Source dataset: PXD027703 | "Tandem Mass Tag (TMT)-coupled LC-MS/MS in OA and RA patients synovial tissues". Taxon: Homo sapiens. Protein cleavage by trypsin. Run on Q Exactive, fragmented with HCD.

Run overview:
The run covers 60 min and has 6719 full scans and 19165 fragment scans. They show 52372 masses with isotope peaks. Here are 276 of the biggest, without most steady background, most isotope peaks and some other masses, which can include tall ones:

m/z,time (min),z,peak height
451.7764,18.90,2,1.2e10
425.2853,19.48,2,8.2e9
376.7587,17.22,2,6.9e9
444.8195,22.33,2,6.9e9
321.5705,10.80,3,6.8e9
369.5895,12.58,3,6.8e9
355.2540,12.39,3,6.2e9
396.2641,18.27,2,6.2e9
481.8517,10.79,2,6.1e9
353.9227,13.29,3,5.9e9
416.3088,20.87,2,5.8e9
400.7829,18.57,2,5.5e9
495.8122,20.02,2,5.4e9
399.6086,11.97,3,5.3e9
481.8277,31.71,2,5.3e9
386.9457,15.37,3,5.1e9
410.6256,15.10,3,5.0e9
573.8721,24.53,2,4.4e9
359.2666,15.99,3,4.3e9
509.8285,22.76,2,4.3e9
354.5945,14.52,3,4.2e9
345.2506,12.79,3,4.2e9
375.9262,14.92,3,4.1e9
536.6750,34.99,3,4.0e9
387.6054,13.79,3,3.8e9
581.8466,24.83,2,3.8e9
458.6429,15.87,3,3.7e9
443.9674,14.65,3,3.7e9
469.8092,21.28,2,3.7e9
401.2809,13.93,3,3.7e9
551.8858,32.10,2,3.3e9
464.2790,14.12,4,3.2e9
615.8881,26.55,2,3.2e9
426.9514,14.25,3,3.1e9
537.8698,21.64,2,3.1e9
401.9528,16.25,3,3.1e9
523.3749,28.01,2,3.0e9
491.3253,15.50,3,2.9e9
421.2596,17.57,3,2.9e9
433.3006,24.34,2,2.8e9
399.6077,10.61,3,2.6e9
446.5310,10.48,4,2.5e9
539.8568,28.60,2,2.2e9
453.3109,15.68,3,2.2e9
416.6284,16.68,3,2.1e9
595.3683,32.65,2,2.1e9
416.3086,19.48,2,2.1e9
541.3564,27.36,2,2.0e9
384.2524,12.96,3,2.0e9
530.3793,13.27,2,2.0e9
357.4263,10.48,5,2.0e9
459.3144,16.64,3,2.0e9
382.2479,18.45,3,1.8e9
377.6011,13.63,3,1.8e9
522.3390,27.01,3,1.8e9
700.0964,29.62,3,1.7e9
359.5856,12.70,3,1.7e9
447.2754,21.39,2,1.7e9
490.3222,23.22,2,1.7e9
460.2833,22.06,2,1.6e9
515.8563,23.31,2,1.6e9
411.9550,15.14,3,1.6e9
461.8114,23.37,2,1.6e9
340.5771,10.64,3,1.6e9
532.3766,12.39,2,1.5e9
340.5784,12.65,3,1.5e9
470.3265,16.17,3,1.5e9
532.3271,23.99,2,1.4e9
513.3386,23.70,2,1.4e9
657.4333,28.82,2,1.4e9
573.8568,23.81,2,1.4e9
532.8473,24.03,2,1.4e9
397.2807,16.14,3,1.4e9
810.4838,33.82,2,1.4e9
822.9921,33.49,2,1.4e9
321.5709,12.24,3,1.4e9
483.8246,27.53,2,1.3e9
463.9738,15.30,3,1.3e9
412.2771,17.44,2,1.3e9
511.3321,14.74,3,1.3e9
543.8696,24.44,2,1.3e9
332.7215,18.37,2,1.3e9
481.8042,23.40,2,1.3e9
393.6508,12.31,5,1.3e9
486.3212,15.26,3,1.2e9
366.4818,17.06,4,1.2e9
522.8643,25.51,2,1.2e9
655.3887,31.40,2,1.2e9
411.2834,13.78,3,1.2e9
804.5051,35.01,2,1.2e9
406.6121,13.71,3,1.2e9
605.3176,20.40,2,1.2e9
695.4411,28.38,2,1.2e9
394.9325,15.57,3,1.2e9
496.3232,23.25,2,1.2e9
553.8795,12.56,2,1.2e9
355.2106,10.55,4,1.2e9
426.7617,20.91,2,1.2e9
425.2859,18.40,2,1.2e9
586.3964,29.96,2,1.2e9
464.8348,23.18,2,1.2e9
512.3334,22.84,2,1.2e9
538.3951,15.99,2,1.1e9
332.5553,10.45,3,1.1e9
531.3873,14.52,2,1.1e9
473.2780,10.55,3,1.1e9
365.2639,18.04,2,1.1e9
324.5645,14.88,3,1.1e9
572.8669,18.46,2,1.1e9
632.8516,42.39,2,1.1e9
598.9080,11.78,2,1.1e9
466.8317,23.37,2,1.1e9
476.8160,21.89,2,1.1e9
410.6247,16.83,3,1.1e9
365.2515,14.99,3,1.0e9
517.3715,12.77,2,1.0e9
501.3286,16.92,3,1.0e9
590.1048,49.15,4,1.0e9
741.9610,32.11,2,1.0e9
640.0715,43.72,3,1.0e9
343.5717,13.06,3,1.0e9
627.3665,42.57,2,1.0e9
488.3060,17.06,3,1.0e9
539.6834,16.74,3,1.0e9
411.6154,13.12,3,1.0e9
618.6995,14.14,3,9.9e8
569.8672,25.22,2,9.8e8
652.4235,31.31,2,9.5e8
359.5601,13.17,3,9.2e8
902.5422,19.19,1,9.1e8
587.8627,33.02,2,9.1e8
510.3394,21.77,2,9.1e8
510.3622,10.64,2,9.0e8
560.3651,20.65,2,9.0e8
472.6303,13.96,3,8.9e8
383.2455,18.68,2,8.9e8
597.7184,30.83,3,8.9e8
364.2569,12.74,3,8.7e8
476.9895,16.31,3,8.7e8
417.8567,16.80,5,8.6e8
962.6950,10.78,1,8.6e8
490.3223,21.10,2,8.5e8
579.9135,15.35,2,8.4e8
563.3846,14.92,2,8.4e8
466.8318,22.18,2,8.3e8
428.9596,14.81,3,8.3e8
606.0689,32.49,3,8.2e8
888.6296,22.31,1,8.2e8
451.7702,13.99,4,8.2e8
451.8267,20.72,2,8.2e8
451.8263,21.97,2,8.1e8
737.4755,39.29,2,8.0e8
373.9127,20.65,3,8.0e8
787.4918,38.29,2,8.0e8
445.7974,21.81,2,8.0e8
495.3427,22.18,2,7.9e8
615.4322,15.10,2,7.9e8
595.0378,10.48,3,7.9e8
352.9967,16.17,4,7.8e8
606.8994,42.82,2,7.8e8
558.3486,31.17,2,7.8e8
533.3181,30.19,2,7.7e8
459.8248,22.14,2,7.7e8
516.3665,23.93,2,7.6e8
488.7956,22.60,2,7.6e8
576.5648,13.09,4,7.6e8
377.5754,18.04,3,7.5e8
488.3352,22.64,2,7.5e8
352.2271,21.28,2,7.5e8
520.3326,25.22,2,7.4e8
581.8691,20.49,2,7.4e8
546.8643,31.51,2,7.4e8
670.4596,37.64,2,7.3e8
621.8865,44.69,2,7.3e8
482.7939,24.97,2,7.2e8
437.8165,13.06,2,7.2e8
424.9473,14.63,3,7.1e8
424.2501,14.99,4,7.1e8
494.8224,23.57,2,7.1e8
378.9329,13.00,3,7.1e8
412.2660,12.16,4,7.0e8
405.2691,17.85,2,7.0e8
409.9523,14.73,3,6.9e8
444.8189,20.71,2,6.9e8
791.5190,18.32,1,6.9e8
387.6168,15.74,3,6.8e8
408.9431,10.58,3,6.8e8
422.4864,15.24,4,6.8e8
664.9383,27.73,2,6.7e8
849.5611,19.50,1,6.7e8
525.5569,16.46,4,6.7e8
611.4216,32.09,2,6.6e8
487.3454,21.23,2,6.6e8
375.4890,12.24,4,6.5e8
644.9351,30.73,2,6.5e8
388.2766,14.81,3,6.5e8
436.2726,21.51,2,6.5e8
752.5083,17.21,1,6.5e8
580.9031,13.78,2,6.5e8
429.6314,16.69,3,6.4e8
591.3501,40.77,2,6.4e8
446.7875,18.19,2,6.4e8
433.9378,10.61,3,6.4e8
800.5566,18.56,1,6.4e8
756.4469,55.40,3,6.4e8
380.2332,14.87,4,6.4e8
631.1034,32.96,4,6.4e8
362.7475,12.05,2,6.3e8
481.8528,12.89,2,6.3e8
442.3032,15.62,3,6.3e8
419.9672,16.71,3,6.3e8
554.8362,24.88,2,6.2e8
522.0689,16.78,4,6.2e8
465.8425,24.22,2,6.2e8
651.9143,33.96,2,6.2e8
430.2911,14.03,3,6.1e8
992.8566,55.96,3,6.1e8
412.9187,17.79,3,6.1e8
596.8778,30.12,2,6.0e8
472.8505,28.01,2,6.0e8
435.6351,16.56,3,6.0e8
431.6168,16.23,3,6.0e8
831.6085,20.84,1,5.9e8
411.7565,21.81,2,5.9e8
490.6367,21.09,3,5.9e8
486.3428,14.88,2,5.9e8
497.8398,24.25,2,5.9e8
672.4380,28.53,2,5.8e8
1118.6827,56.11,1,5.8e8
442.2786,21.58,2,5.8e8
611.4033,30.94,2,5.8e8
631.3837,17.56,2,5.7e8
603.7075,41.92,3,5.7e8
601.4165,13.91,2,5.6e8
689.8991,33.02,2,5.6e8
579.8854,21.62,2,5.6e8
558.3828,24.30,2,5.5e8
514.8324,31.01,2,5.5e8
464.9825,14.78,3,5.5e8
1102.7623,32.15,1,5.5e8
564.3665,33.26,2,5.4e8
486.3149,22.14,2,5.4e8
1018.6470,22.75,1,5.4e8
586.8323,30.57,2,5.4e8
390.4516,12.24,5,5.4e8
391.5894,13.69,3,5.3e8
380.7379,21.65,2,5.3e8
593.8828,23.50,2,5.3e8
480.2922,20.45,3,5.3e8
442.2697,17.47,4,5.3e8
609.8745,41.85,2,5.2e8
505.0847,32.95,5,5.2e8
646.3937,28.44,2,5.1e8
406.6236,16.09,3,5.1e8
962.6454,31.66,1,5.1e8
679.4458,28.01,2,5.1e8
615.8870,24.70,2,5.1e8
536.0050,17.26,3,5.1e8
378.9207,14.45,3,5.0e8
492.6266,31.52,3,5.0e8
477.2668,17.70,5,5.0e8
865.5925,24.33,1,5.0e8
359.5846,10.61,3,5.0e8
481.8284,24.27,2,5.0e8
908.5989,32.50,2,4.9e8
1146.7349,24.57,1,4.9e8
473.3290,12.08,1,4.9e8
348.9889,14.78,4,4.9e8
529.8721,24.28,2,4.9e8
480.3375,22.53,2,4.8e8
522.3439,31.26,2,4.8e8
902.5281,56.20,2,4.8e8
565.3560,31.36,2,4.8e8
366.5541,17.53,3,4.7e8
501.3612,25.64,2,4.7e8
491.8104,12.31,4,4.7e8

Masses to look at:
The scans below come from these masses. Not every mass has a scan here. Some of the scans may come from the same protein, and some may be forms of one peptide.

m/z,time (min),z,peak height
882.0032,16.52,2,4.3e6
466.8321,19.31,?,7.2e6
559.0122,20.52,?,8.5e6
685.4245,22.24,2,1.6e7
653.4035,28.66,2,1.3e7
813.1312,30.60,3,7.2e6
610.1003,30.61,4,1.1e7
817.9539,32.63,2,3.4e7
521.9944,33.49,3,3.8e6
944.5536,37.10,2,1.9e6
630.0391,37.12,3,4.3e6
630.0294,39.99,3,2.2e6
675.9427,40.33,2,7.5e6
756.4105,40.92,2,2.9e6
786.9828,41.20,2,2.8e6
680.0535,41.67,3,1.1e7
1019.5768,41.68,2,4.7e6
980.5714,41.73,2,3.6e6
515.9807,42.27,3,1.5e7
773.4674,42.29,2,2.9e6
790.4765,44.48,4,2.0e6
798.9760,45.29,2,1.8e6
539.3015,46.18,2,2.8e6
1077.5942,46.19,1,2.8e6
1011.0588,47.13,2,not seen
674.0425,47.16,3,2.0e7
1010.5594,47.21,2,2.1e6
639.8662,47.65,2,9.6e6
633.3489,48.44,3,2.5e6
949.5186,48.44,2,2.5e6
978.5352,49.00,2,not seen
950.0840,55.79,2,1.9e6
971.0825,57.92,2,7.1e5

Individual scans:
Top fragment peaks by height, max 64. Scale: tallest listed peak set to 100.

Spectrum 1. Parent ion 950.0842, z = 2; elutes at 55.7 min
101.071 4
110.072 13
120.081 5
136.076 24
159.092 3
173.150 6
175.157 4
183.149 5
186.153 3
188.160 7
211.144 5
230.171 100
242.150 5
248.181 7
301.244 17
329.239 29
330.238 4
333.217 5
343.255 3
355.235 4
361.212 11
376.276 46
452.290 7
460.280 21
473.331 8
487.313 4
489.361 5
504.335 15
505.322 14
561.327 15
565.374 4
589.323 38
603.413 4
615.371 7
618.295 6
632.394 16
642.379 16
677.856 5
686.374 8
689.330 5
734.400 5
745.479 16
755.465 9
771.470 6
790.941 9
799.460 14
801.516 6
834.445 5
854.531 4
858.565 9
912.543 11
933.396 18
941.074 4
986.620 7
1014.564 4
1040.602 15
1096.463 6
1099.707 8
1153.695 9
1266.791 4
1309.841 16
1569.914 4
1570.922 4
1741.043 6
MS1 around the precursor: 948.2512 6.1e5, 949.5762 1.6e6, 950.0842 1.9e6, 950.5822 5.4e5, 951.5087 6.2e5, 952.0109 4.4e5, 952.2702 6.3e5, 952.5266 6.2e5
Call: (tmt)-VMEPILQILQQK(tmt) isolated at M+1, probability 99%
Source protein: Phosphatidylinositol 4-kinase alpha (PI4KA, P42356)
Labelled peaks:
m/z 230.171: whole tag
m/z 376.276: y1
m/z 589.323: b3
m/z 329.239: b1
m/z 460.280: b2
m/z 301.244: a1
m/z 745.479: y4
m/z 1309.841: y9
m/z 632.394: y3
m/z 561.327: a3
m/z 1040.602: b7
m/z 504.335: y2
m/z 799.460: b5
m/z 912.543: b6
m/z 858.565: y5
m/z 1153.695: b8
m/z 686.374: b4
m/z 1099.707: y7
m/z 986.620: y6
m/z 615.371: y3-NH3
m/z 452.290: int(PILQ)
m/z 771.470: a5
m/z 242.150: int(LQ)
m/z 183.149: int(PI-CO)
m/z 211.144: int(PI)
m/z 1570.922: y11 M+1
m/z 941.074: p-NH3^2
m/z 1569.914: y11
m/z 565.374: int(PILQI)
m/z 101.071: immonium Q
m/z 487.313: y2-NH3
m/z 355.235: int(ILQ)

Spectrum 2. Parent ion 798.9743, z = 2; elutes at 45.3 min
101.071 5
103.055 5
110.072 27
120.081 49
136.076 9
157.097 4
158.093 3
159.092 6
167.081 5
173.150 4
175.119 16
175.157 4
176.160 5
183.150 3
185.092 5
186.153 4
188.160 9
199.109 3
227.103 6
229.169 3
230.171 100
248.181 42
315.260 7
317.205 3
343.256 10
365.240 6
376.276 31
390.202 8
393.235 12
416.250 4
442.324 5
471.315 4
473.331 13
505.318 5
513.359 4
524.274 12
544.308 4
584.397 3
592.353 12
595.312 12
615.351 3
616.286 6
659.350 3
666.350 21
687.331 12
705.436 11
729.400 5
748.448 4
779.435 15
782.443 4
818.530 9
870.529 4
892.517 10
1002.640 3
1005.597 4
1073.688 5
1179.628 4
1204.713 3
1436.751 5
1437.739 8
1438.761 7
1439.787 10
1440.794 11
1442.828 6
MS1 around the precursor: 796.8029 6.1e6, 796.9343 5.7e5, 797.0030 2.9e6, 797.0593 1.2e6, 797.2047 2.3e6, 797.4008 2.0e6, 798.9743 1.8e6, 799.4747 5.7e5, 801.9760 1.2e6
Call: (tmt)-YMAAIILSEK(tmt), probability 99%
Source protein: Plasmalemma vesicle-associated protein (PLVAP, Q9BX97)
Labelled peaks:
m/z 230.171: whole tag
m/z 376.276: y1
m/z 666.350: b4
m/z 779.435: b5
m/z 595.312: b3
m/z 393.235: b1
m/z 524.274: b2
m/z 592.353: y3
m/z 705.436: y4
m/z 892.517: b6
m/z 136.076: immonium Y
m/z 365.240: a1
m/z 1073.688: y8
m/z 505.318: y2
m/z 1005.597: b7
m/z 1002.640: y7
m/z 1204.713: y9

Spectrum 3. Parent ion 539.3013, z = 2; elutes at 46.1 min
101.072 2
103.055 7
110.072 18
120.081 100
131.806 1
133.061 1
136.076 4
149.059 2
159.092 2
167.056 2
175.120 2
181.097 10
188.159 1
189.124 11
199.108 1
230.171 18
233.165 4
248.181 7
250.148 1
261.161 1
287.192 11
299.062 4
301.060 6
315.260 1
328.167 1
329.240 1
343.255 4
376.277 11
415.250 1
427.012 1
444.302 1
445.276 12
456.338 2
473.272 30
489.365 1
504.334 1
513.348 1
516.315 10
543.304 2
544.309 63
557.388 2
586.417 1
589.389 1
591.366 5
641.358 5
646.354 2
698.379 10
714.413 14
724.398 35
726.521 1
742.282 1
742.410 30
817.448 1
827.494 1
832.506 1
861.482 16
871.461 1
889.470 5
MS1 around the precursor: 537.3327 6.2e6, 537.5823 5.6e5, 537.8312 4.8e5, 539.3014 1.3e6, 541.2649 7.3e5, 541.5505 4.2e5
Call: (tmt)-GWAPTFLG, probability 95%
Source protein: Solute carrier family 25 member 3 (SLC25A3, Q00325)
Labelled peaks:
m/z 120.081: immonium F
m/z 544.309: b3
m/z 724.398: b5-H2O
m/z 473.272: b2
m/z 742.410: b5
m/z 230.171: whole tag
m/z 861.482: a6
m/z 714.413: a5
m/z 445.276: a2
m/z 189.124: y2
m/z 287.192: b1
m/z 516.315: a3
m/z 181.097: int(PT-H2O)
m/z 641.358: b4
m/z 889.470: b6
m/z 233.165: int(FL-CO)
m/z 159.092: immonium W
m/z 871.461: b6-H2O
m/z 199.108: int(PT)
m/z 261.161: int(FL)

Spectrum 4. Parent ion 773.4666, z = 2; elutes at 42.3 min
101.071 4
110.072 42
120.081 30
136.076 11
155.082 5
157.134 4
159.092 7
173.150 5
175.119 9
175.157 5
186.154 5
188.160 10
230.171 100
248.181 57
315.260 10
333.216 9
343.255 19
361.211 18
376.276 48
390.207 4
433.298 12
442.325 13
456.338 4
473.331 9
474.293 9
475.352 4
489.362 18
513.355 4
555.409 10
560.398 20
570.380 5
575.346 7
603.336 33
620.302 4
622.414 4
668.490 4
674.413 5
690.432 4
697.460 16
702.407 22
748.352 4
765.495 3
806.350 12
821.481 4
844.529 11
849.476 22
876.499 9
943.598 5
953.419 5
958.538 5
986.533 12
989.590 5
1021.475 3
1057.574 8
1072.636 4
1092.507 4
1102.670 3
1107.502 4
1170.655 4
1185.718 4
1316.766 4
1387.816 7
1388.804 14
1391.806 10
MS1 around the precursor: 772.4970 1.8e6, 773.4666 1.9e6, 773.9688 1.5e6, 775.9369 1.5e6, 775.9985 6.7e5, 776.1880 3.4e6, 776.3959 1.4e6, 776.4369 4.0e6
Call: (tmt)-MLEVFHAIK(tmt), probability 99%
Source protein: Coatomer subunit beta (COPB1, P53618)
Labelled peaks:
m/z 230.171: whole tag
m/z 376.276: y1
m/z 110.072: immonium H
m/z 603.336: b3
m/z 120.081: immonium F
m/z 849.476: b5
m/z 702.407: b4
m/z 560.398: y3
m/z 361.211: b1
m/z 489.362: y2
m/z 697.460: y4
m/z 986.533: b6
m/z 844.529: y5
m/z 474.293: b2
m/z 333.216: a1
m/z 1057.574: b7
m/z 575.346: a3
m/z 943.598: y6
m/z 674.413: a4
m/z 958.538: a6
m/z 1072.636: y7
m/z 1185.718: y8
m/z 821.481: a5
m/z 1170.655: b8
Another precursor seems to contribute: (tmt)-LVLLGESAVGK(tmt) [z=2] - y2 433.298, b2 442.325, b3 555.409, b4 668.490, y5 690.432, y7 876.499, y8 989.590, y9 1102.670

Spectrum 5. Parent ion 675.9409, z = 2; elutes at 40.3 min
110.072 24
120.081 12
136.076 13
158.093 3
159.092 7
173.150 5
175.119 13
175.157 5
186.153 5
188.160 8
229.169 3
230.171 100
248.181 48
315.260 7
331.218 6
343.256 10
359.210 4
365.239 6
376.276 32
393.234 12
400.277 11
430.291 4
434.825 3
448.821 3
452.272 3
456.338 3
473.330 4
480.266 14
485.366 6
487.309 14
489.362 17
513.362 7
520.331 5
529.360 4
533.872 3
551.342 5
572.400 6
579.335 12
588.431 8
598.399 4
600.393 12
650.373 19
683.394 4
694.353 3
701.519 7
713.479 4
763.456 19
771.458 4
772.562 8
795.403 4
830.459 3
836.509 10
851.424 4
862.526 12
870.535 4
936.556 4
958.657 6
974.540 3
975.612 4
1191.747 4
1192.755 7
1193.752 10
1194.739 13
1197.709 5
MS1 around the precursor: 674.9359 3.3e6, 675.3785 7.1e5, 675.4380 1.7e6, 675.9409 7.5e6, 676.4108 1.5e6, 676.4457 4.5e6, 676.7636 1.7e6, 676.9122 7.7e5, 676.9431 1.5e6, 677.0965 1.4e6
Call: (tmt)-YSVALVLK(tmt), probability 99%
Source protein: COMM domain-containing protein 5 (COMMD5, Q9GZQ3)
Labelled peaks:
m/z 230.171: whole tag
m/z 376.276: y1
m/z 763.456: b5
m/z 650.373: b4
m/z 489.362: y2
m/z 480.266: b2
m/z 136.076: immonium Y
m/z 393.234: b1
m/z 579.335: b3
m/z 862.526: b6
m/z 588.431: y3
m/z 701.519: y4
m/z 958.657: y7
m/z 365.239: a1
m/z 551.342: a3
m/z 975.612: b7
m/z 452.272: a2

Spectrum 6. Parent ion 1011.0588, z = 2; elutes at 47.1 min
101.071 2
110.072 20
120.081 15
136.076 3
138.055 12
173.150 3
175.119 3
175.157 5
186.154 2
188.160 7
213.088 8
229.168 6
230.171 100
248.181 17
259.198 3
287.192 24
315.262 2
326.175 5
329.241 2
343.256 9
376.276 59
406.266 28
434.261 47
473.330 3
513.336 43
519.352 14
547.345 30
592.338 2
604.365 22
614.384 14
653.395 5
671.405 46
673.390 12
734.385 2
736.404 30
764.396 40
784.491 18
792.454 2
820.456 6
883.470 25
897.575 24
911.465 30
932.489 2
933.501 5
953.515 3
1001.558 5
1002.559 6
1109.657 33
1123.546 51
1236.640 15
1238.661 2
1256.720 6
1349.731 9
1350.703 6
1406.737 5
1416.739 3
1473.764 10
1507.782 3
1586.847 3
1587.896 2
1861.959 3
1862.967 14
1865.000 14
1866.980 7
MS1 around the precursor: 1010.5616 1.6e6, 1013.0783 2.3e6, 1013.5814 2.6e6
Call: (tmt)-GFLGC(cam)FPDIIGTHK(tmt) isolated at M+1, probability 99%
Source protein: Sorting nexin-9 (SNX9, Q9Y5X1)
Labelled peaks:
m/z 230.171: whole tag
m/z 376.276: y1
m/z 1123.546: b8
m/z 434.261: b2
m/z 671.405: y4
m/z 513.336: y2
m/z 764.396: b5
m/z 1109.657: y8
m/z 911.465: b6
m/z 736.404: a5
m/z 547.345: b3
m/z 406.266: a2
m/z 883.470: a6
m/z 897.575: y6
m/z 287.192: b1
m/z 604.365: b4
m/z 110.072: immonium H
m/z 784.491: y5
m/z 120.081: immonium F
m/z 1236.640: b9
m/z 614.384: y3
m/z 519.352: a3
m/z 1473.764: y11
m/z 1349.731: b10
m/z 213.088: int(PD)
m/z 1256.720: y9
m/z 1001.558: p-H2O^2
m/z 1406.737: b11
m/z 653.395: y4-H2O
m/z 1507.782: b12
m/z 259.198: a1
m/z 1586.847: y12
m/z 1416.739: y10

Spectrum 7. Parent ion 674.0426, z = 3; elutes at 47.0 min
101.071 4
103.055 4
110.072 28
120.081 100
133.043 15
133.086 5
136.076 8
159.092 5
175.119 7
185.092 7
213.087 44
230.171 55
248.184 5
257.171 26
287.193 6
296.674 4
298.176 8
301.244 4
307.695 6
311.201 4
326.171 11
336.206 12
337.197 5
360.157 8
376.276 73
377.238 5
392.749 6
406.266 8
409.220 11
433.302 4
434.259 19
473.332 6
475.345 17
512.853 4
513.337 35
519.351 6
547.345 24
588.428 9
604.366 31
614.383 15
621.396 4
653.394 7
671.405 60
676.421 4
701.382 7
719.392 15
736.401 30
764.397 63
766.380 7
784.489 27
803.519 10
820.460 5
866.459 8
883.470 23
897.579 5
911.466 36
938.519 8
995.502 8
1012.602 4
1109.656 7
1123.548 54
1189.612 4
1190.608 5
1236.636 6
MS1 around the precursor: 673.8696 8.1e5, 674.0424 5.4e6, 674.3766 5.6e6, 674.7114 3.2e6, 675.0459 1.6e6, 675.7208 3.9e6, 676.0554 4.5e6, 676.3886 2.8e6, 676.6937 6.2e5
Call: (tmt)-GFLGC(cam)FPDIIGTHK(tmt), probability 99%
Source protein: Sorting nexin-9 (SNX9, Q9Y5X1)
Labelled peaks:
m/z 120.081: immonium F
m/z 376.276: y1
m/z 764.397: b5
m/z 671.405: y4
m/z 230.171: whole tag
m/z 1123.548: b8
m/z 213.087: int(PD)
m/z 911.466: b6
m/z 513.337: y2
m/z 604.366: b4
m/z 736.401: a5
m/z 110.072: immonium H
m/z 784.489: y5
m/z 257.171: y2^2
m/z 547.345: b3
m/z 883.470: a6
m/z 434.259: b2
m/z 614.383: y3
m/z 133.043: immonium C(cam)
m/z 336.206: y4^2
m/z 409.220: int(IGTH)
m/z 326.171: int(PDI)
m/z 360.157: int(FPD)
m/z 406.266: a2
m/z 653.394: y4-H2O
m/z 1109.656: y8
m/z 185.092: int(PD-CO)
m/z 392.749: y5^2
m/z 519.351: a3
m/z 287.193: b1
m/z 307.695: y3^2
m/z 1236.636: b9
m/z 897.579: y6
m/z 1012.602: y7

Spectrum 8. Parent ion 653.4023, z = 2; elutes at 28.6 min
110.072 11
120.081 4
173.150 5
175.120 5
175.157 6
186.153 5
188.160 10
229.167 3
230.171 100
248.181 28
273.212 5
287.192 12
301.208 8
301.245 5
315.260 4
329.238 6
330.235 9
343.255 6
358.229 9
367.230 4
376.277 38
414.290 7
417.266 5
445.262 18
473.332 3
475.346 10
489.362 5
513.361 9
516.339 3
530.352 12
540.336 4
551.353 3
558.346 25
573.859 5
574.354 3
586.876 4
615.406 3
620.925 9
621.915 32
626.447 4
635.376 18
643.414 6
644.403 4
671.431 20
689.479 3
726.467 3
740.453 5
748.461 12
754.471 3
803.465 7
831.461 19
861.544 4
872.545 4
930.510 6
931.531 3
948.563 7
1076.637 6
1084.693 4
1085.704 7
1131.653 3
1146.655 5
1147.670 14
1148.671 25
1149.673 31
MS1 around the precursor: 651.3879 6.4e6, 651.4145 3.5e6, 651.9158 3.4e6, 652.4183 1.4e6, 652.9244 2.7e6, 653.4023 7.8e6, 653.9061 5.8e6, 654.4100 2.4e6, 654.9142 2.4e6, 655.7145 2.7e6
Call: (tmt)-GASLLC(cam)VK(tmt), probability 99%
Source protein: Endosialin (CD248, Q9HCU0)
Labelled peaks:
m/z 230.171: whole tag
m/z 376.277: y1
m/z 558.346: b4
m/z 671.431: b5
m/z 831.461: b6
m/z 445.262: b3
m/z 635.376: y3
m/z 748.461: y4
m/z 530.352: a4
m/z 287.192: b1
m/z 475.346: y2
m/z 358.229: b2
m/z 330.235: a2
m/z 803.465: a6
m/z 417.266: a3
m/z 861.544: y5
m/z 644.403: p-H2O^2
m/z 540.336: b4-H2O

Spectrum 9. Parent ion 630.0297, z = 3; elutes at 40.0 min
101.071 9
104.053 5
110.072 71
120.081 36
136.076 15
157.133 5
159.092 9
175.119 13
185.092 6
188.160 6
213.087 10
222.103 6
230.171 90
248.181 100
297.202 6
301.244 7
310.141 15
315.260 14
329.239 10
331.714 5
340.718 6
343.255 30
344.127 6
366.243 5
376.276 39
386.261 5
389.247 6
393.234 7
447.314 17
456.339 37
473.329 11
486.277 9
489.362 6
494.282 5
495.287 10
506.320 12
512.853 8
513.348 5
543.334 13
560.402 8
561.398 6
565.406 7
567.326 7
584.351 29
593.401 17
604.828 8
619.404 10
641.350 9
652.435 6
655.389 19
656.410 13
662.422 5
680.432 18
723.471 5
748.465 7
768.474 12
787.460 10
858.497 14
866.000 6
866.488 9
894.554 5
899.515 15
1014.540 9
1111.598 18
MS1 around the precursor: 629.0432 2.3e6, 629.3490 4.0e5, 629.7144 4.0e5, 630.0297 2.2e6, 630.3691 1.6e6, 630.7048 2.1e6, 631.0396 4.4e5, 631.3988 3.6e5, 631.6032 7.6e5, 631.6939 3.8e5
Call: (tmt)-LLHSPPDMLAPLAQR, probability 99%
Source protein: Adhesion G-protein coupled receptor G2 (ADGRG2, Q8IZP9)
Labelled peaks:
m/z 230.171: whole tag
m/z 110.072: immonium H
m/z 456.339: b2
m/z 343.255: b1
m/z 584.351: y5
m/z 655.389: y6
m/z 1111.598: y10
m/z 680.432: b4
m/z 593.401: b3
m/z 899.515: y8
m/z 310.141: int(PPD)
m/z 315.260: a1
m/z 175.119: y1
m/z 768.474: y7
m/z 495.287: b7^2
m/z 486.277: b7-H2O^2
m/z 1014.540: y9
m/z 101.071: immonium Q
m/z 604.828: y11^2
m/z 565.406: a3
m/z 567.326: y5-NH3
m/z 652.435: a4
m/z 340.718: b4^2
m/z 389.247: b5^2
m/z 297.202: b3^2
m/z 344.127: int(PDM)
m/z 662.422: b4-H2O
m/z 331.714: b4-H2O^2
m/z 104.053: immonium M

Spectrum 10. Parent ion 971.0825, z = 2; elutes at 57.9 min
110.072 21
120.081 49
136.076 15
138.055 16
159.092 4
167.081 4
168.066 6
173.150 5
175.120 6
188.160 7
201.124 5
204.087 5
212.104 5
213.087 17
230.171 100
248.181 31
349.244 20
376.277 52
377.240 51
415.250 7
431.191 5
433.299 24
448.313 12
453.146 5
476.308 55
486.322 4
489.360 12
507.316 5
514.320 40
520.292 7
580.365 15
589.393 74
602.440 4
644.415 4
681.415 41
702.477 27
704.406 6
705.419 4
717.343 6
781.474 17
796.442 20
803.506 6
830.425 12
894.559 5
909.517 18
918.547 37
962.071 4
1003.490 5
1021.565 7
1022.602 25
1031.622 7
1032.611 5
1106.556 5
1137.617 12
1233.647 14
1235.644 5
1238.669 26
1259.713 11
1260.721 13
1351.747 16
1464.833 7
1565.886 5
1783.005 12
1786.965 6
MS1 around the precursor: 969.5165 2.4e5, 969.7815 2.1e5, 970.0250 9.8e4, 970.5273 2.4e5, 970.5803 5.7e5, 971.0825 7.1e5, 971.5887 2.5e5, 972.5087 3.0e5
Call: (tmt)-FVLITDILDTFGK(tmt) isolated at M+1, probability 99%
Source protein: VPS35 endosomal protein-sorting factor-like (VPS35L, Q7Z3J2)
Labelled peaks:
m/z 230.171: whole tag
m/z 589.393: b3
m/z 476.308: b2
m/z 376.277: y1
m/z 377.240: b1
m/z 120.081: immonium F
m/z 681.415: y4
m/z 918.547: b6
m/z 702.477: b4
m/z 1238.669: y9
m/z 1022.602: y7
m/z 433.299: y2
m/z 796.442: y5
m/z 349.244: a1
m/z 909.517: y6
m/z 1351.747: y10
m/z 580.365: y3
m/z 1137.617: y8
m/z 448.313: a2
m/z 1464.833: y11
m/z 1031.622: b7
m/z 962.071: p-NH3^2

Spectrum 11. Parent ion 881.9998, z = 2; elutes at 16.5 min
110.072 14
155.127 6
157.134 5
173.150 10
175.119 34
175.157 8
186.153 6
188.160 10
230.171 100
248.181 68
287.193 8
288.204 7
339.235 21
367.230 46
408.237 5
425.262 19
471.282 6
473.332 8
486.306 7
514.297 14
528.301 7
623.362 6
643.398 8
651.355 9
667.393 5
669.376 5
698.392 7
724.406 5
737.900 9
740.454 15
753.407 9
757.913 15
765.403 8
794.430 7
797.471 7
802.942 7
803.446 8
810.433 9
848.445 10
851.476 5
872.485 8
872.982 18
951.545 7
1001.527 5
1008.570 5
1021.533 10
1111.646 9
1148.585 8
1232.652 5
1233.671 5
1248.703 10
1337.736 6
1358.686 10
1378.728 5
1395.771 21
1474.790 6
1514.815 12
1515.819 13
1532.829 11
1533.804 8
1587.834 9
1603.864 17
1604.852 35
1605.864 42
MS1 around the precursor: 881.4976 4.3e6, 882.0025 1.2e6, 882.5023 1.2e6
Call: (tmt)-HIVDTRQQEHIR isolated at M+2, probability 65%
Source protein: cGMP-dependent protein kinase 1 (PRKG1, Q13976), if the peptide is right
Labelled peaks:
m/z 230.171: whole tag
m/z 367.230: b1
m/z 175.119: y1
m/z 339.235: a1
m/z 425.262: y3
m/z 872.982: p-NH3^2 M+1
m/z 110.072: immonium H
m/z 872.485: p-NH3^2
m/z 288.204: y2
m/z 408.237: y3-NH3

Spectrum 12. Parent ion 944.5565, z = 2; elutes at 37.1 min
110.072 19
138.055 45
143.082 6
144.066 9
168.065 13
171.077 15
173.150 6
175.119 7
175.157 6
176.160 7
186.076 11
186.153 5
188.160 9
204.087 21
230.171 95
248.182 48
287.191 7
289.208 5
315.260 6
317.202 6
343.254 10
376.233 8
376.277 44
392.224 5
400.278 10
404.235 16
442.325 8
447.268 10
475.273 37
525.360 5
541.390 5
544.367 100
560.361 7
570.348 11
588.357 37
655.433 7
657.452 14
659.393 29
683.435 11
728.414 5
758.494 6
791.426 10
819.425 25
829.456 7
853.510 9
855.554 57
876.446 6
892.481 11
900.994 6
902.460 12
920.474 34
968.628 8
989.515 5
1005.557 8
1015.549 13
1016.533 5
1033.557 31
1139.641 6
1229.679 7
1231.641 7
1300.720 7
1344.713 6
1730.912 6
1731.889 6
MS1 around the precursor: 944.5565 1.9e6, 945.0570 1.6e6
Call: (tmt)-SSALAC(cam)TLPTLPAK(tmt), probability 99%
Source protein: Neutrophil cytosol factor 4 (NCF4, Q15080)
Labelled peaks:
m/z 544.367: y3
m/z 230.171: whole tag
m/z 855.554: y6
m/z 376.277: y1
m/z 588.357: b4
m/z 475.273: b3
m/z 920.474: b7
m/z 1033.557: b8
m/z 659.393: b5
m/z 819.425: b6
m/z 404.235: b2
m/z 657.452: y4
m/z 1015.549: b8-H2O
m/z 902.460: b7-H2O
m/z 570.348: b4-H2O
m/z 892.481: a7
m/z 791.426: a6
m/z 1005.557: a8
m/z 968.628: y7
m/z 560.361: a4
m/z 317.202: b1
m/z 758.494: y5
m/z 289.208: a1

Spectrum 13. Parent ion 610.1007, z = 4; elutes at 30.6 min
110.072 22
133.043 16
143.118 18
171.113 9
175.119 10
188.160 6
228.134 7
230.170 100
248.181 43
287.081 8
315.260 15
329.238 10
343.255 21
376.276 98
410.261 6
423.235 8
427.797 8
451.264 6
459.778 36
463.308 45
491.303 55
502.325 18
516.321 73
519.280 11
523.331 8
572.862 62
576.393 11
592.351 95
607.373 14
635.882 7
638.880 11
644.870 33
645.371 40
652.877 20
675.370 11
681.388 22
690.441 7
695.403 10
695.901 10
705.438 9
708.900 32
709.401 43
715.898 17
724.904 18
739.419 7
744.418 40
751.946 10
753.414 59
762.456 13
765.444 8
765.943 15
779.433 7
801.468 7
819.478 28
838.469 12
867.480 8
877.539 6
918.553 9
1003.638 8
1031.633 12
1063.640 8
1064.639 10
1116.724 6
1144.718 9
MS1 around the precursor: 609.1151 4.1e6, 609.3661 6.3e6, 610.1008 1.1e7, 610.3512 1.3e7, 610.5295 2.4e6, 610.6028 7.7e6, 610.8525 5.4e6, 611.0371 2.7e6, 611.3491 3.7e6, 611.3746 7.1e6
Call: (tmt)-HRPQVAIIC(cam)GSGLGGLTDK(tmt), probability 99%
Source protein: Purine nucleoside phosphorylase (PNP, P00491)
Labelled peaks:
m/z 230.170: whole tag
m/z 376.276: y1
m/z 592.351: y3
m/z 516.321: b7^2
m/z 572.862: b8^2
m/z 753.414: b12^2
m/z 491.303: y2
m/z 459.778: b6^2
m/z 819.478: y6
m/z 681.388: b10^2
m/z 110.072: immonium H
m/z 652.877: b9^2
m/z 143.118: int(VA-CO)
m/z 724.904: b11^2
m/z 715.898: b11-H2O^2
m/z 133.043: immonium C(cam)
m/z 762.456: y5
m/z 1031.633: b7
m/z 838.469: b14^2
m/z 171.113: int(VA)
m/z 705.438: y4
m/z 1144.718: b8
m/z 918.553: b6
m/z 523.331: b2
m/z 1003.638: a7
m/z 801.468: y6-H2O
m/z 228.134: int(QV)
m/z 1116.724: a8
m/z 451.264: b6-NH3^2

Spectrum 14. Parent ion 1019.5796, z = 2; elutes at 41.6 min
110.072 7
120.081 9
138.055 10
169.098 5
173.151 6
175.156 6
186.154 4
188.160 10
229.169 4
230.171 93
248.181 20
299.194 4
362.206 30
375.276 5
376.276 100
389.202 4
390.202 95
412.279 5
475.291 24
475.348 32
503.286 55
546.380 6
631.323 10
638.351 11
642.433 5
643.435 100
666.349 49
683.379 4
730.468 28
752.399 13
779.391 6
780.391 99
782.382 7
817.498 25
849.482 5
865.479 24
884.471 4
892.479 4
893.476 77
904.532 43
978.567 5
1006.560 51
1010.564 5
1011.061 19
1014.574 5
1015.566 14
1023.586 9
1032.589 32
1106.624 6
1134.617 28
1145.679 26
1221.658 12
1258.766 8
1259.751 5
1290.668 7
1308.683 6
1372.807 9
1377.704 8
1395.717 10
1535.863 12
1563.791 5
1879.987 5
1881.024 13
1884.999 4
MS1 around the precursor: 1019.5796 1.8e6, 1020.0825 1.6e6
Call: (tmt)-C(cam)IYNLLQSSSPAVK(tmt), probability 99%
Source protein: Coatomer subunit beta (COPB1, P53618)
Labelled peaks:
m/z 376.276: y1
m/z 643.435: y4
m/z 780.391: b4
m/z 390.202: b1
m/z 230.171: whole tag
m/z 893.476: b5
m/z 503.286: b2
m/z 1006.560: b6
m/z 666.349: b3
m/z 904.532: y7
m/z 475.348: y2
m/z 1032.589: y8
m/z 362.206: a1
m/z 730.468: y5
m/z 1134.617: b7
m/z 1145.679: y9
m/z 817.498: y6
m/z 865.479: a5
m/z 475.291: a2
m/z 1011.061: p-NH3^2
m/z 1015.566: y8-NH3
m/z 752.399: a4
m/z 1221.658: b8
m/z 1535.863: y12
m/z 638.351: a3
m/z 1395.717: b10
m/z 1372.807: y11
m/z 1258.766: y10
m/z 1377.704: b10-H2O
m/z 1290.668: b9-H2O
m/z 1106.624: a7
m/z 546.380: y3
m/z 1308.683: b9
m/z 169.098: int(PA)
m/z 978.567: a6
m/z 1014.574: y8-H2O
m/z 1010.564: p-H2O^2

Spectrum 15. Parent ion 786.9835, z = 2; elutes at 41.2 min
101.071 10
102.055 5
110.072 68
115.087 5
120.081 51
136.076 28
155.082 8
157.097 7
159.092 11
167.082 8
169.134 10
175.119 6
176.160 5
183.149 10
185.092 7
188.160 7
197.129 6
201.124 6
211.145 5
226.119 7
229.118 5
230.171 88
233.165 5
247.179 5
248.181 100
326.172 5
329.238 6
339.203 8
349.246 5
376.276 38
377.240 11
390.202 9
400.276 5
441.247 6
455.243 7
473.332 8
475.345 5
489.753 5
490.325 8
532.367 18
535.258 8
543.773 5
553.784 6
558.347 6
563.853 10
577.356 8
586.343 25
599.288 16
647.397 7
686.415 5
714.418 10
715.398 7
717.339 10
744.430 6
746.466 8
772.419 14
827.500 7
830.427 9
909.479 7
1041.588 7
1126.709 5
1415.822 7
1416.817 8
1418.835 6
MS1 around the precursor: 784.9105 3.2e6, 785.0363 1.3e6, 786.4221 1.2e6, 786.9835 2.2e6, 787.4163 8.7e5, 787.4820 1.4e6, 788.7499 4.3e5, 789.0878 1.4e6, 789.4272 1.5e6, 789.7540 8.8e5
Call: (tmt)-FLSHLVDGVK(tmt), probability 99%
Source protein: Exportin-7 (XPO7, Q9UIA9)
Labelled peaks:
m/z 230.171: whole tag
m/z 110.072: immonium H
m/z 120.081: immonium F
m/z 376.276: y1
m/z 532.367: y3
m/z 377.240: b1
m/z 714.418: b4
m/z 490.325: b2
m/z 577.356: b3
m/z 746.466: y5
m/z 1041.588: b7
m/z 647.397: y4
m/z 827.500: b5
m/z 475.345: y2
m/z 349.246: a1

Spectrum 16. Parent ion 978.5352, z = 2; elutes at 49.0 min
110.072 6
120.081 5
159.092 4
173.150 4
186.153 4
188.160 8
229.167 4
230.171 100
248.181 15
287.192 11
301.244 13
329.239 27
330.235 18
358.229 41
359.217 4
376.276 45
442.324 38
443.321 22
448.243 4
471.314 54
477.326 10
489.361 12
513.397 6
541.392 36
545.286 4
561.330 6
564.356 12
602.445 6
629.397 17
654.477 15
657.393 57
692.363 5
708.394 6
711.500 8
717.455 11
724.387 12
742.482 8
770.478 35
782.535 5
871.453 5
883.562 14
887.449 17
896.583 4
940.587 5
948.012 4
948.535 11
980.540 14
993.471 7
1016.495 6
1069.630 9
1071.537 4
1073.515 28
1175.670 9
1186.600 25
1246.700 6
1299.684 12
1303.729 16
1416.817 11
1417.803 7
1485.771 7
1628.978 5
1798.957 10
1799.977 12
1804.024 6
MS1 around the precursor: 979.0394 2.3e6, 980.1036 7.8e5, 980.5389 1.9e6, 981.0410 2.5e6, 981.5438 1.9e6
Call: (tmt)-GALWILGEYC(cam)STK(tmt), probability 99%
Source protein: Coatomer subunit beta (COPB1, P53618)
Labelled peaks:
m/z 230.171: whole tag
m/z 657.393: b4
m/z 471.314: b3
m/z 376.276: y1
m/z 358.229: b2
m/z 770.478: b5
m/z 1073.515: y7
m/z 1186.600: y8
m/z 443.321: a3
m/z 330.235: a2
m/z 629.397: a4
m/z 887.449: y5
m/z 883.562: b6
m/z 564.356: y3
m/z 1299.684: y9
m/z 724.387: y4
m/z 287.192: b1
m/z 477.326: y2
m/z 1069.630: b8
m/z 742.482: a5
m/z 1485.771: y10
m/z 1016.495: y6
m/z 940.587: b7
m/z 159.092: immonium W

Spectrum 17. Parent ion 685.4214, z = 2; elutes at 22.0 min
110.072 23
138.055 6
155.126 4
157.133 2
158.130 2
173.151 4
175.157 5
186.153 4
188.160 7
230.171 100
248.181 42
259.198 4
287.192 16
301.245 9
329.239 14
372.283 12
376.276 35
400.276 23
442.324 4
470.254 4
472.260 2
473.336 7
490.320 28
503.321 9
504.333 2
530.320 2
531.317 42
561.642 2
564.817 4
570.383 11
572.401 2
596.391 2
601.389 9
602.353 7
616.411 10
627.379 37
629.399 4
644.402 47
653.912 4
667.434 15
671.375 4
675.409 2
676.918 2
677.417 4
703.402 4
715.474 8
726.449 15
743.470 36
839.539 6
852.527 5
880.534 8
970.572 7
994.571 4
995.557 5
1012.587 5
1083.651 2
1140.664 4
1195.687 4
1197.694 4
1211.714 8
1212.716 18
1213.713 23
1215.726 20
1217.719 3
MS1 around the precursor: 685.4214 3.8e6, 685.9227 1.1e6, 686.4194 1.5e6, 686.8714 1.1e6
Call: (tmt)-GLMLVHNK(tmt), probability 99%
Source protein: Glucosamine-6-phosphate deaminase 1 (GNPDA1, P46926)
Labelled peaks:
m/z 230.171: whole tag
m/z 644.402: b4
m/z 531.317: b3
m/z 627.379: y3
m/z 743.470: b5
m/z 376.276: y1
m/z 490.320: y2
m/z 110.072: immonium H
m/z 400.276: b2
m/z 287.192: b1
m/z 726.449: y4
m/z 372.283: a2
m/z 616.411: a4
m/z 503.321: a3
m/z 715.474: a5
m/z 880.534: b6
m/z 970.572: y6
m/z 839.539: y5
m/z 259.198: a1
m/z 994.571: b7
m/z 1083.651: y7

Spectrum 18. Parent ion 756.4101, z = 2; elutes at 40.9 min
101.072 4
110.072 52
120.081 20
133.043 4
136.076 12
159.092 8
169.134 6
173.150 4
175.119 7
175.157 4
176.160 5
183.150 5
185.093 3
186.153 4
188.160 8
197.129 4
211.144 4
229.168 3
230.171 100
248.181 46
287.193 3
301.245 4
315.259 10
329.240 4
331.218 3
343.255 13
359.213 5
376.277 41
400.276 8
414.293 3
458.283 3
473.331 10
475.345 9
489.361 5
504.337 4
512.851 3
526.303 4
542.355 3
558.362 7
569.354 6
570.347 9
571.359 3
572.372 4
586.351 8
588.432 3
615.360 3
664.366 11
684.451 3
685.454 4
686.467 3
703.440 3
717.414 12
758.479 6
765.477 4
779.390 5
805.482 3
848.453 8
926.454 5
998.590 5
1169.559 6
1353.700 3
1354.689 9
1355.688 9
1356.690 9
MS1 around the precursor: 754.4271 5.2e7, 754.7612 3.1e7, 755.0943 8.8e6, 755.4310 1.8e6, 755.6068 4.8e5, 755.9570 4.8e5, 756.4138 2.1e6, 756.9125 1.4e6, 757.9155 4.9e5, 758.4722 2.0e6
Call: (tmt)-LGWFDC(cam)QK(tmt), probability 99%
Source protein: Exportin-7 (XPO7, Q9UIA9)
Labelled peaks:
m/z 230.171: whole tag
m/z 376.277: y1
m/z 120.081: immonium F
m/z 343.255: b1
m/z 664.366: y3
m/z 315.259: a1
m/z 848.453: b5
m/z 586.351: b3
m/z 159.092: immonium W
m/z 400.276: b2
m/z 558.362: a3
m/z 1169.559: y7
m/z 926.454: y5
m/z 779.390: y4
m/z 504.337: y2
m/z 101.072: immonium Q
m/z 133.043: immonium C(cam)

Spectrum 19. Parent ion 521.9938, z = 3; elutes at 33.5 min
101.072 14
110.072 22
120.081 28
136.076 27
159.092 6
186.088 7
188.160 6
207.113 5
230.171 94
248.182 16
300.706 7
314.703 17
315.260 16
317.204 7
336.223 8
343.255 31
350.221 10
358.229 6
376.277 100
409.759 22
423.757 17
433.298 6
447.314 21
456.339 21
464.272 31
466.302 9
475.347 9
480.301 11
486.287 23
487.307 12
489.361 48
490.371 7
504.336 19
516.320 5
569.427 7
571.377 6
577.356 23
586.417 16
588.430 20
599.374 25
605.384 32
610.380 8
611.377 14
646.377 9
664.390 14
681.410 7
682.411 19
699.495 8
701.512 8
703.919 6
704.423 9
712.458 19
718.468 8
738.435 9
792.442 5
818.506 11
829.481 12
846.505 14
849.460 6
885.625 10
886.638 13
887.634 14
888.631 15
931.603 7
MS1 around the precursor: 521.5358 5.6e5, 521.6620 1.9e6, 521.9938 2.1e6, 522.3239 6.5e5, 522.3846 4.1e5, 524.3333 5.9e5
Call: (tmt)-RLEAFLTQK(tmt), probability 99%
Source protein: Dual specificity mitogen-activated protein kinase kinase 1 (MAP2K1, Q02750) (or a close relative)
Labelled peaks:
m/z 376.277: y1
m/z 230.171: whole tag
m/z 605.384: y3
m/z 120.081: immonium F
m/z 682.411: b4-NH3
m/z 504.336: y2
m/z 314.703: b3^2
m/z 423.757: b5^2
m/z 611.377: b3-NH3
m/z 101.072: immonium Q
m/z 846.505: b5
m/z 487.307: y2-NH3
m/z 829.481: b5-NH3
m/z 480.301: b6^2
m/z 818.506: a5
m/z 350.221: b4^2
m/z 718.468: y4
m/z 516.320: p-NH3^3

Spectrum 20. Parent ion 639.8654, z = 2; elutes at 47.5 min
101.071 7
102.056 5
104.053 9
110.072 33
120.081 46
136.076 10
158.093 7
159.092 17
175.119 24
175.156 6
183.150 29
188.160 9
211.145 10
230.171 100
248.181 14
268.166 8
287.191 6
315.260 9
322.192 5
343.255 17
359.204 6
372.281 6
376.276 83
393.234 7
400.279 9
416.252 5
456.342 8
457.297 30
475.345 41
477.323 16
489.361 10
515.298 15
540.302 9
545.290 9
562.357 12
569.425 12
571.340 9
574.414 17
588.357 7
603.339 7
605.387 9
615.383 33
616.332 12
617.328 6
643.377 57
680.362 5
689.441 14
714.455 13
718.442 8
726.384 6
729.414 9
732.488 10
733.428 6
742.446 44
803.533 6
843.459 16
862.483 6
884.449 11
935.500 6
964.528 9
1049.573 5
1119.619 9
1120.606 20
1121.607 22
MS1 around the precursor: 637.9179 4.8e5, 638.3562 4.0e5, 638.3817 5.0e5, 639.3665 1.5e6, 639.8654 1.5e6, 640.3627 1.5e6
Call: (tmt)-WEAINIFR isolated at M+1, probability 90%
Source protein: Prolyl endopeptidase FAP (FAP, Q12884)
Labelled peaks:
m/z 230.171: whole tag
m/z 120.081: immonium F
m/z 175.119: y1
m/z 159.092: immonium W
m/z 843.459: b5
m/z 616.332: b3
m/z 729.414: b4
m/z 545.290: b2
m/z 158.093: y1-NH3
m/z 862.483: y7
m/z 733.428: y6
m/z 102.056: immonium E
m/z 322.192: y2
m/z 416.252: b1

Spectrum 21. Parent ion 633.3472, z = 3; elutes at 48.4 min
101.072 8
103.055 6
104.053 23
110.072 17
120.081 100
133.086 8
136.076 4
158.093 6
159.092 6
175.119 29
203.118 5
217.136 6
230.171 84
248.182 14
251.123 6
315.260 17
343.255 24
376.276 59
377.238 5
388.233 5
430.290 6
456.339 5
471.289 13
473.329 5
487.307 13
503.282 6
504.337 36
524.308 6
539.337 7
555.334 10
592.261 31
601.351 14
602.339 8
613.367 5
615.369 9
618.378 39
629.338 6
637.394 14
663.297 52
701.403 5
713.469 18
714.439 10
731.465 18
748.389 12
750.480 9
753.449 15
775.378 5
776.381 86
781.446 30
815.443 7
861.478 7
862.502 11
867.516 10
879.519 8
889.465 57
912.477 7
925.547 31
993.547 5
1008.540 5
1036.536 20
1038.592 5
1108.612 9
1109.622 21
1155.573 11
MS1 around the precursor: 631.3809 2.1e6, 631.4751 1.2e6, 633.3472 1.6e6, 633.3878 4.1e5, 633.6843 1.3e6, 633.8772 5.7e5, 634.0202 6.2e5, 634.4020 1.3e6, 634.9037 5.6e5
Call: (tmt)-SC(cam)DALLFMLNQK(tmt), probability 99%
Source protein: Plasmalemma vesicle-associated protein (PLVAP, Q9BX97)
Labelled peaks:
m/z 120.081: immonium F
m/z 776.381: b5
m/z 230.171: whole tag
m/z 376.276: y1
m/z 889.465: b6
m/z 663.297: b4
m/z 618.378: y3
m/z 504.337: y2
m/z 592.261: b3
m/z 104.053: immonium M
m/z 1036.536: b7
m/z 731.465: y4
m/z 601.351: y3-NH3
m/z 487.307: y2-NH3
m/z 748.389: a5
m/z 862.502: y5
m/z 714.439: y4-NH3
m/z 101.072: immonium Q
m/z 1008.540: a7

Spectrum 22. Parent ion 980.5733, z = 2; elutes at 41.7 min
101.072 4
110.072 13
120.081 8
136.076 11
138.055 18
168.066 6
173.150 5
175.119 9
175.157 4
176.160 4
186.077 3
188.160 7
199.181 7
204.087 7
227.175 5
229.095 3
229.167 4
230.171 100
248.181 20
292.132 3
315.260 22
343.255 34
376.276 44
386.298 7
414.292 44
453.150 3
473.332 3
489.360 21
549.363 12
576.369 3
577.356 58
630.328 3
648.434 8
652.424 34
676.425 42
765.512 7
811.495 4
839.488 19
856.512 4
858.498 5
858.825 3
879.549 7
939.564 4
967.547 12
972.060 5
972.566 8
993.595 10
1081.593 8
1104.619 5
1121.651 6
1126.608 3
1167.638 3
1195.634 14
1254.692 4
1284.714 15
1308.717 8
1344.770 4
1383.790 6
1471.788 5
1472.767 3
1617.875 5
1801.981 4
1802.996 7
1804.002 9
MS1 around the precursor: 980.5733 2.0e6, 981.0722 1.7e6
Call: (tmt)-LAYVYQNNIYLK(tmt), probability 99%
Source protein: Prolyl endopeptidase FAP (FAP, Q12884)
Labelled peaks:
m/z 230.171: whole tag
m/z 577.356: b3
m/z 376.276: y1
m/z 414.292: b2
m/z 676.425: b4
m/z 652.424: y3
m/z 343.255: b1
m/z 315.260: a1
m/z 489.360: y2
m/z 839.488: b5
m/z 1284.714: y8
m/z 1195.634: b8
m/z 549.363: a3
m/z 967.547: b6
m/z 136.076: immonium Y
m/z 993.595: y6
m/z 972.566: p-NH3^2 M+1
m/z 1081.593: b7
m/z 648.434: a4
m/z 1308.717: b9
m/z 879.549: y5
m/z 765.512: y4
m/z 386.298: a2
m/z 1121.651: y7
m/z 1383.790: y9
m/z 972.060: p-NH3^2
m/z 1617.875: y11
m/z 1104.619: y7-NH3
m/z 1471.788: b10
m/z 811.495: a5
m/z 101.072: immonium Q
m/z 229.095: int(NN)
m/z 1167.638: a8
m/z 292.132: int(YQ)

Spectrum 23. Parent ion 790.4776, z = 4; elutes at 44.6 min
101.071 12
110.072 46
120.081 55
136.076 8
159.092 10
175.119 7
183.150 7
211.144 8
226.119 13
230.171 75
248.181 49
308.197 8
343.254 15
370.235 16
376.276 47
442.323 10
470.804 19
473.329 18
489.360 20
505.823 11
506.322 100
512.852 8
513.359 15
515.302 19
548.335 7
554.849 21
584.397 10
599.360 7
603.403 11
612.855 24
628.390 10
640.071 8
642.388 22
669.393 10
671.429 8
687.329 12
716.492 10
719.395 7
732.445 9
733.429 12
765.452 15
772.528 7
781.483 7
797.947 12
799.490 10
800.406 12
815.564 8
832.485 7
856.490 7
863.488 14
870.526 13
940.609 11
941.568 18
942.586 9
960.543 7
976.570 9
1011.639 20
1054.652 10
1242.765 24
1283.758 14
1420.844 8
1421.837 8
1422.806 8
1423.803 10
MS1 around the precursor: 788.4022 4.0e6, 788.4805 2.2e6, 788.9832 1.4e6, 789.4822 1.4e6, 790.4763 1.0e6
Call: (tmt)-K(tmt)GGAPAAPPPPPPPLAPPLIMENLK(tmt) isolated at M+1, probability 90%
Source protein: Leiomodin-1 (LMOD1, P29536)
Labelled peaks:
m/z 506.322: b7^2
m/z 230.171: whole tag
m/z 376.276: y1
m/z 642.388: y9^2
m/z 554.849: b8^2
m/z 489.360: y2
m/z 1011.639: b7
m/z 470.804: b6^2
m/z 1283.758: y9
m/z 863.488: y5
m/z 226.119: int(GAP)
m/z 603.403: y3
m/z 940.609: b6
m/z 669.393: y10-NH3^2
m/z 732.445: y4
m/z 976.570: y6
m/z 308.197: int(PPL)
m/z 599.360: int(PPPPPL)

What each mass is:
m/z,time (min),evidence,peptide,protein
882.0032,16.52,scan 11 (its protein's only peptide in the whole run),(tmt)-HIVDTRQQEHIR isolated at M+2 (uncertain),"PRKG1, if the peptide is right (rests on one peptide)"
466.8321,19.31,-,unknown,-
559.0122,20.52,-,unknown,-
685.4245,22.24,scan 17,(tmt)-GLMLVHNK(tmt),GNPDA1
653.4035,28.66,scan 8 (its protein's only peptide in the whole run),(tmt)-GASLLC(cam)VK(tmt),CD248 (rests on one peptide)
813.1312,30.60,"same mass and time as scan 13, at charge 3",(tmt)-HRPQVAIIC(cam)GSGLGGLTDK(tmt),PNP
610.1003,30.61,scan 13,(tmt)-HRPQVAIIC(cam)GSGLGGLTDK(tmt),PNP
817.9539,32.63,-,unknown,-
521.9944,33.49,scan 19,(tmt)-RLEAFLTQK(tmt),MAP2K1 (or a close relative)
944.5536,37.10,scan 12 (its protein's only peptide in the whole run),(tmt)-SSALAC(cam)TLPTLPAK(tmt),NCF4 (rests on one peptide)
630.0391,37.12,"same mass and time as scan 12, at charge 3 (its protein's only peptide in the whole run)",(tmt)-SSALAC(cam)TLPTLPAK(tmt),NCF4 (rests on one peptide)
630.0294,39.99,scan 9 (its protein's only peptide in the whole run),(tmt)-LLHSPPDMLAPLAQR,ADGRG2 (rests on one peptide)
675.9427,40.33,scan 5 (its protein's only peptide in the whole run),(tmt)-YSVALVLK(tmt),COMMD5 (rests on one peptide)
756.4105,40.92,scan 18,(tmt)-LGWFDC(cam)QK(tmt),XPO7
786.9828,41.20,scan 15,(tmt)-FLSHLVDGVK(tmt),XPO7
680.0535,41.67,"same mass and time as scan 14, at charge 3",(tmt)-C(cam)IYNLLQSSSPAVK(tmt),COPB1
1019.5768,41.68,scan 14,(tmt)-C(cam)IYNLLQSSSPAVK(tmt),COPB1
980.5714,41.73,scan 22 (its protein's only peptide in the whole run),(tmt)-LAYVYQNNIYLK(tmt),FAP (rests on one peptide)
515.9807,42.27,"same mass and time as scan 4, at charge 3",(tmt)-MLEVFHAIK(tmt),COPB1
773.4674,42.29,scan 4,(tmt)-MLEVFHAIK(tmt),COPB1
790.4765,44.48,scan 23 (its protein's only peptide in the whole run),(tmt)-K(tmt)GGAPAAPPPPPPPLAPPLIMENLK(tmt) isolated at M+1,LMOD1 (rests on one peptide)
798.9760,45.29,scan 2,(tmt)-YMAAIILSEK(tmt),PLVAP
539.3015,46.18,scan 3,(tmt)-GWAPTFLG,SLC25A3
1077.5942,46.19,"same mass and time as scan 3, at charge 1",(tmt)-GWAPTFLG,SLC25A3
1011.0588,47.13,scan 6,(tmt)-GFLGC(cam)FPDIIGTHK(tmt) isolated at M+1,SNX9
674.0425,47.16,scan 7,(tmt)-GFLGC(cam)FPDIIGTHK(tmt),SNX9
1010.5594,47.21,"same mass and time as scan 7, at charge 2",(tmt)-GFLGC(cam)FPDIIGTHK(tmt),SNX9
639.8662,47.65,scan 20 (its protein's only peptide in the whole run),(tmt)-WEAINIFR isolated at M+1,FAP (rests on one peptide)
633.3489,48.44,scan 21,(tmt)-SC(cam)DALLFMLNQK(tmt),PLVAP
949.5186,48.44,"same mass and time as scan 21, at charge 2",(tmt)-SC(cam)DALLFMLNQK(tmt),PLVAP
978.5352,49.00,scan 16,(tmt)-GALWILGEYC(cam)STK(tmt),COPB1
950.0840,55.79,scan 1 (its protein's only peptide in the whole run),(tmt)-VMEPILQILQQK(tmt) isolated at M+1,PI4KA (rests on one peptide)
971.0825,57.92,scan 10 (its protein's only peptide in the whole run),(tmt)-FVLITDILDTFGK(tmt) isolated at M+1,VPS35L (rests on one peptide)

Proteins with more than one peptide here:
- Scans 2 and 21: 2 peptides of Plasmalemma vesicle-associated protein (PLVAP, Q9BX97). These scans cover residues 132-141 and 153-164 of its 442 residues.
- Scans 4, 14 and 16: 3 peptides of Coatomer subunit beta (COPB1, P53618). These scans cover residues 248-261, 442-450 and 457-469 of its 953 residues.
- Scans 15 and 18: 2 peptides of Exportin-7 (XPO7, Q9UIA9). These scans cover residues 118-125 and 303-312 of its 1087 residues.
- Scans 20 and 22: 2 peptides of Prolyl endopeptidase FAP (FAP, Q12884). These scans cover residues 162-173 and 395-402 of its 760 residues.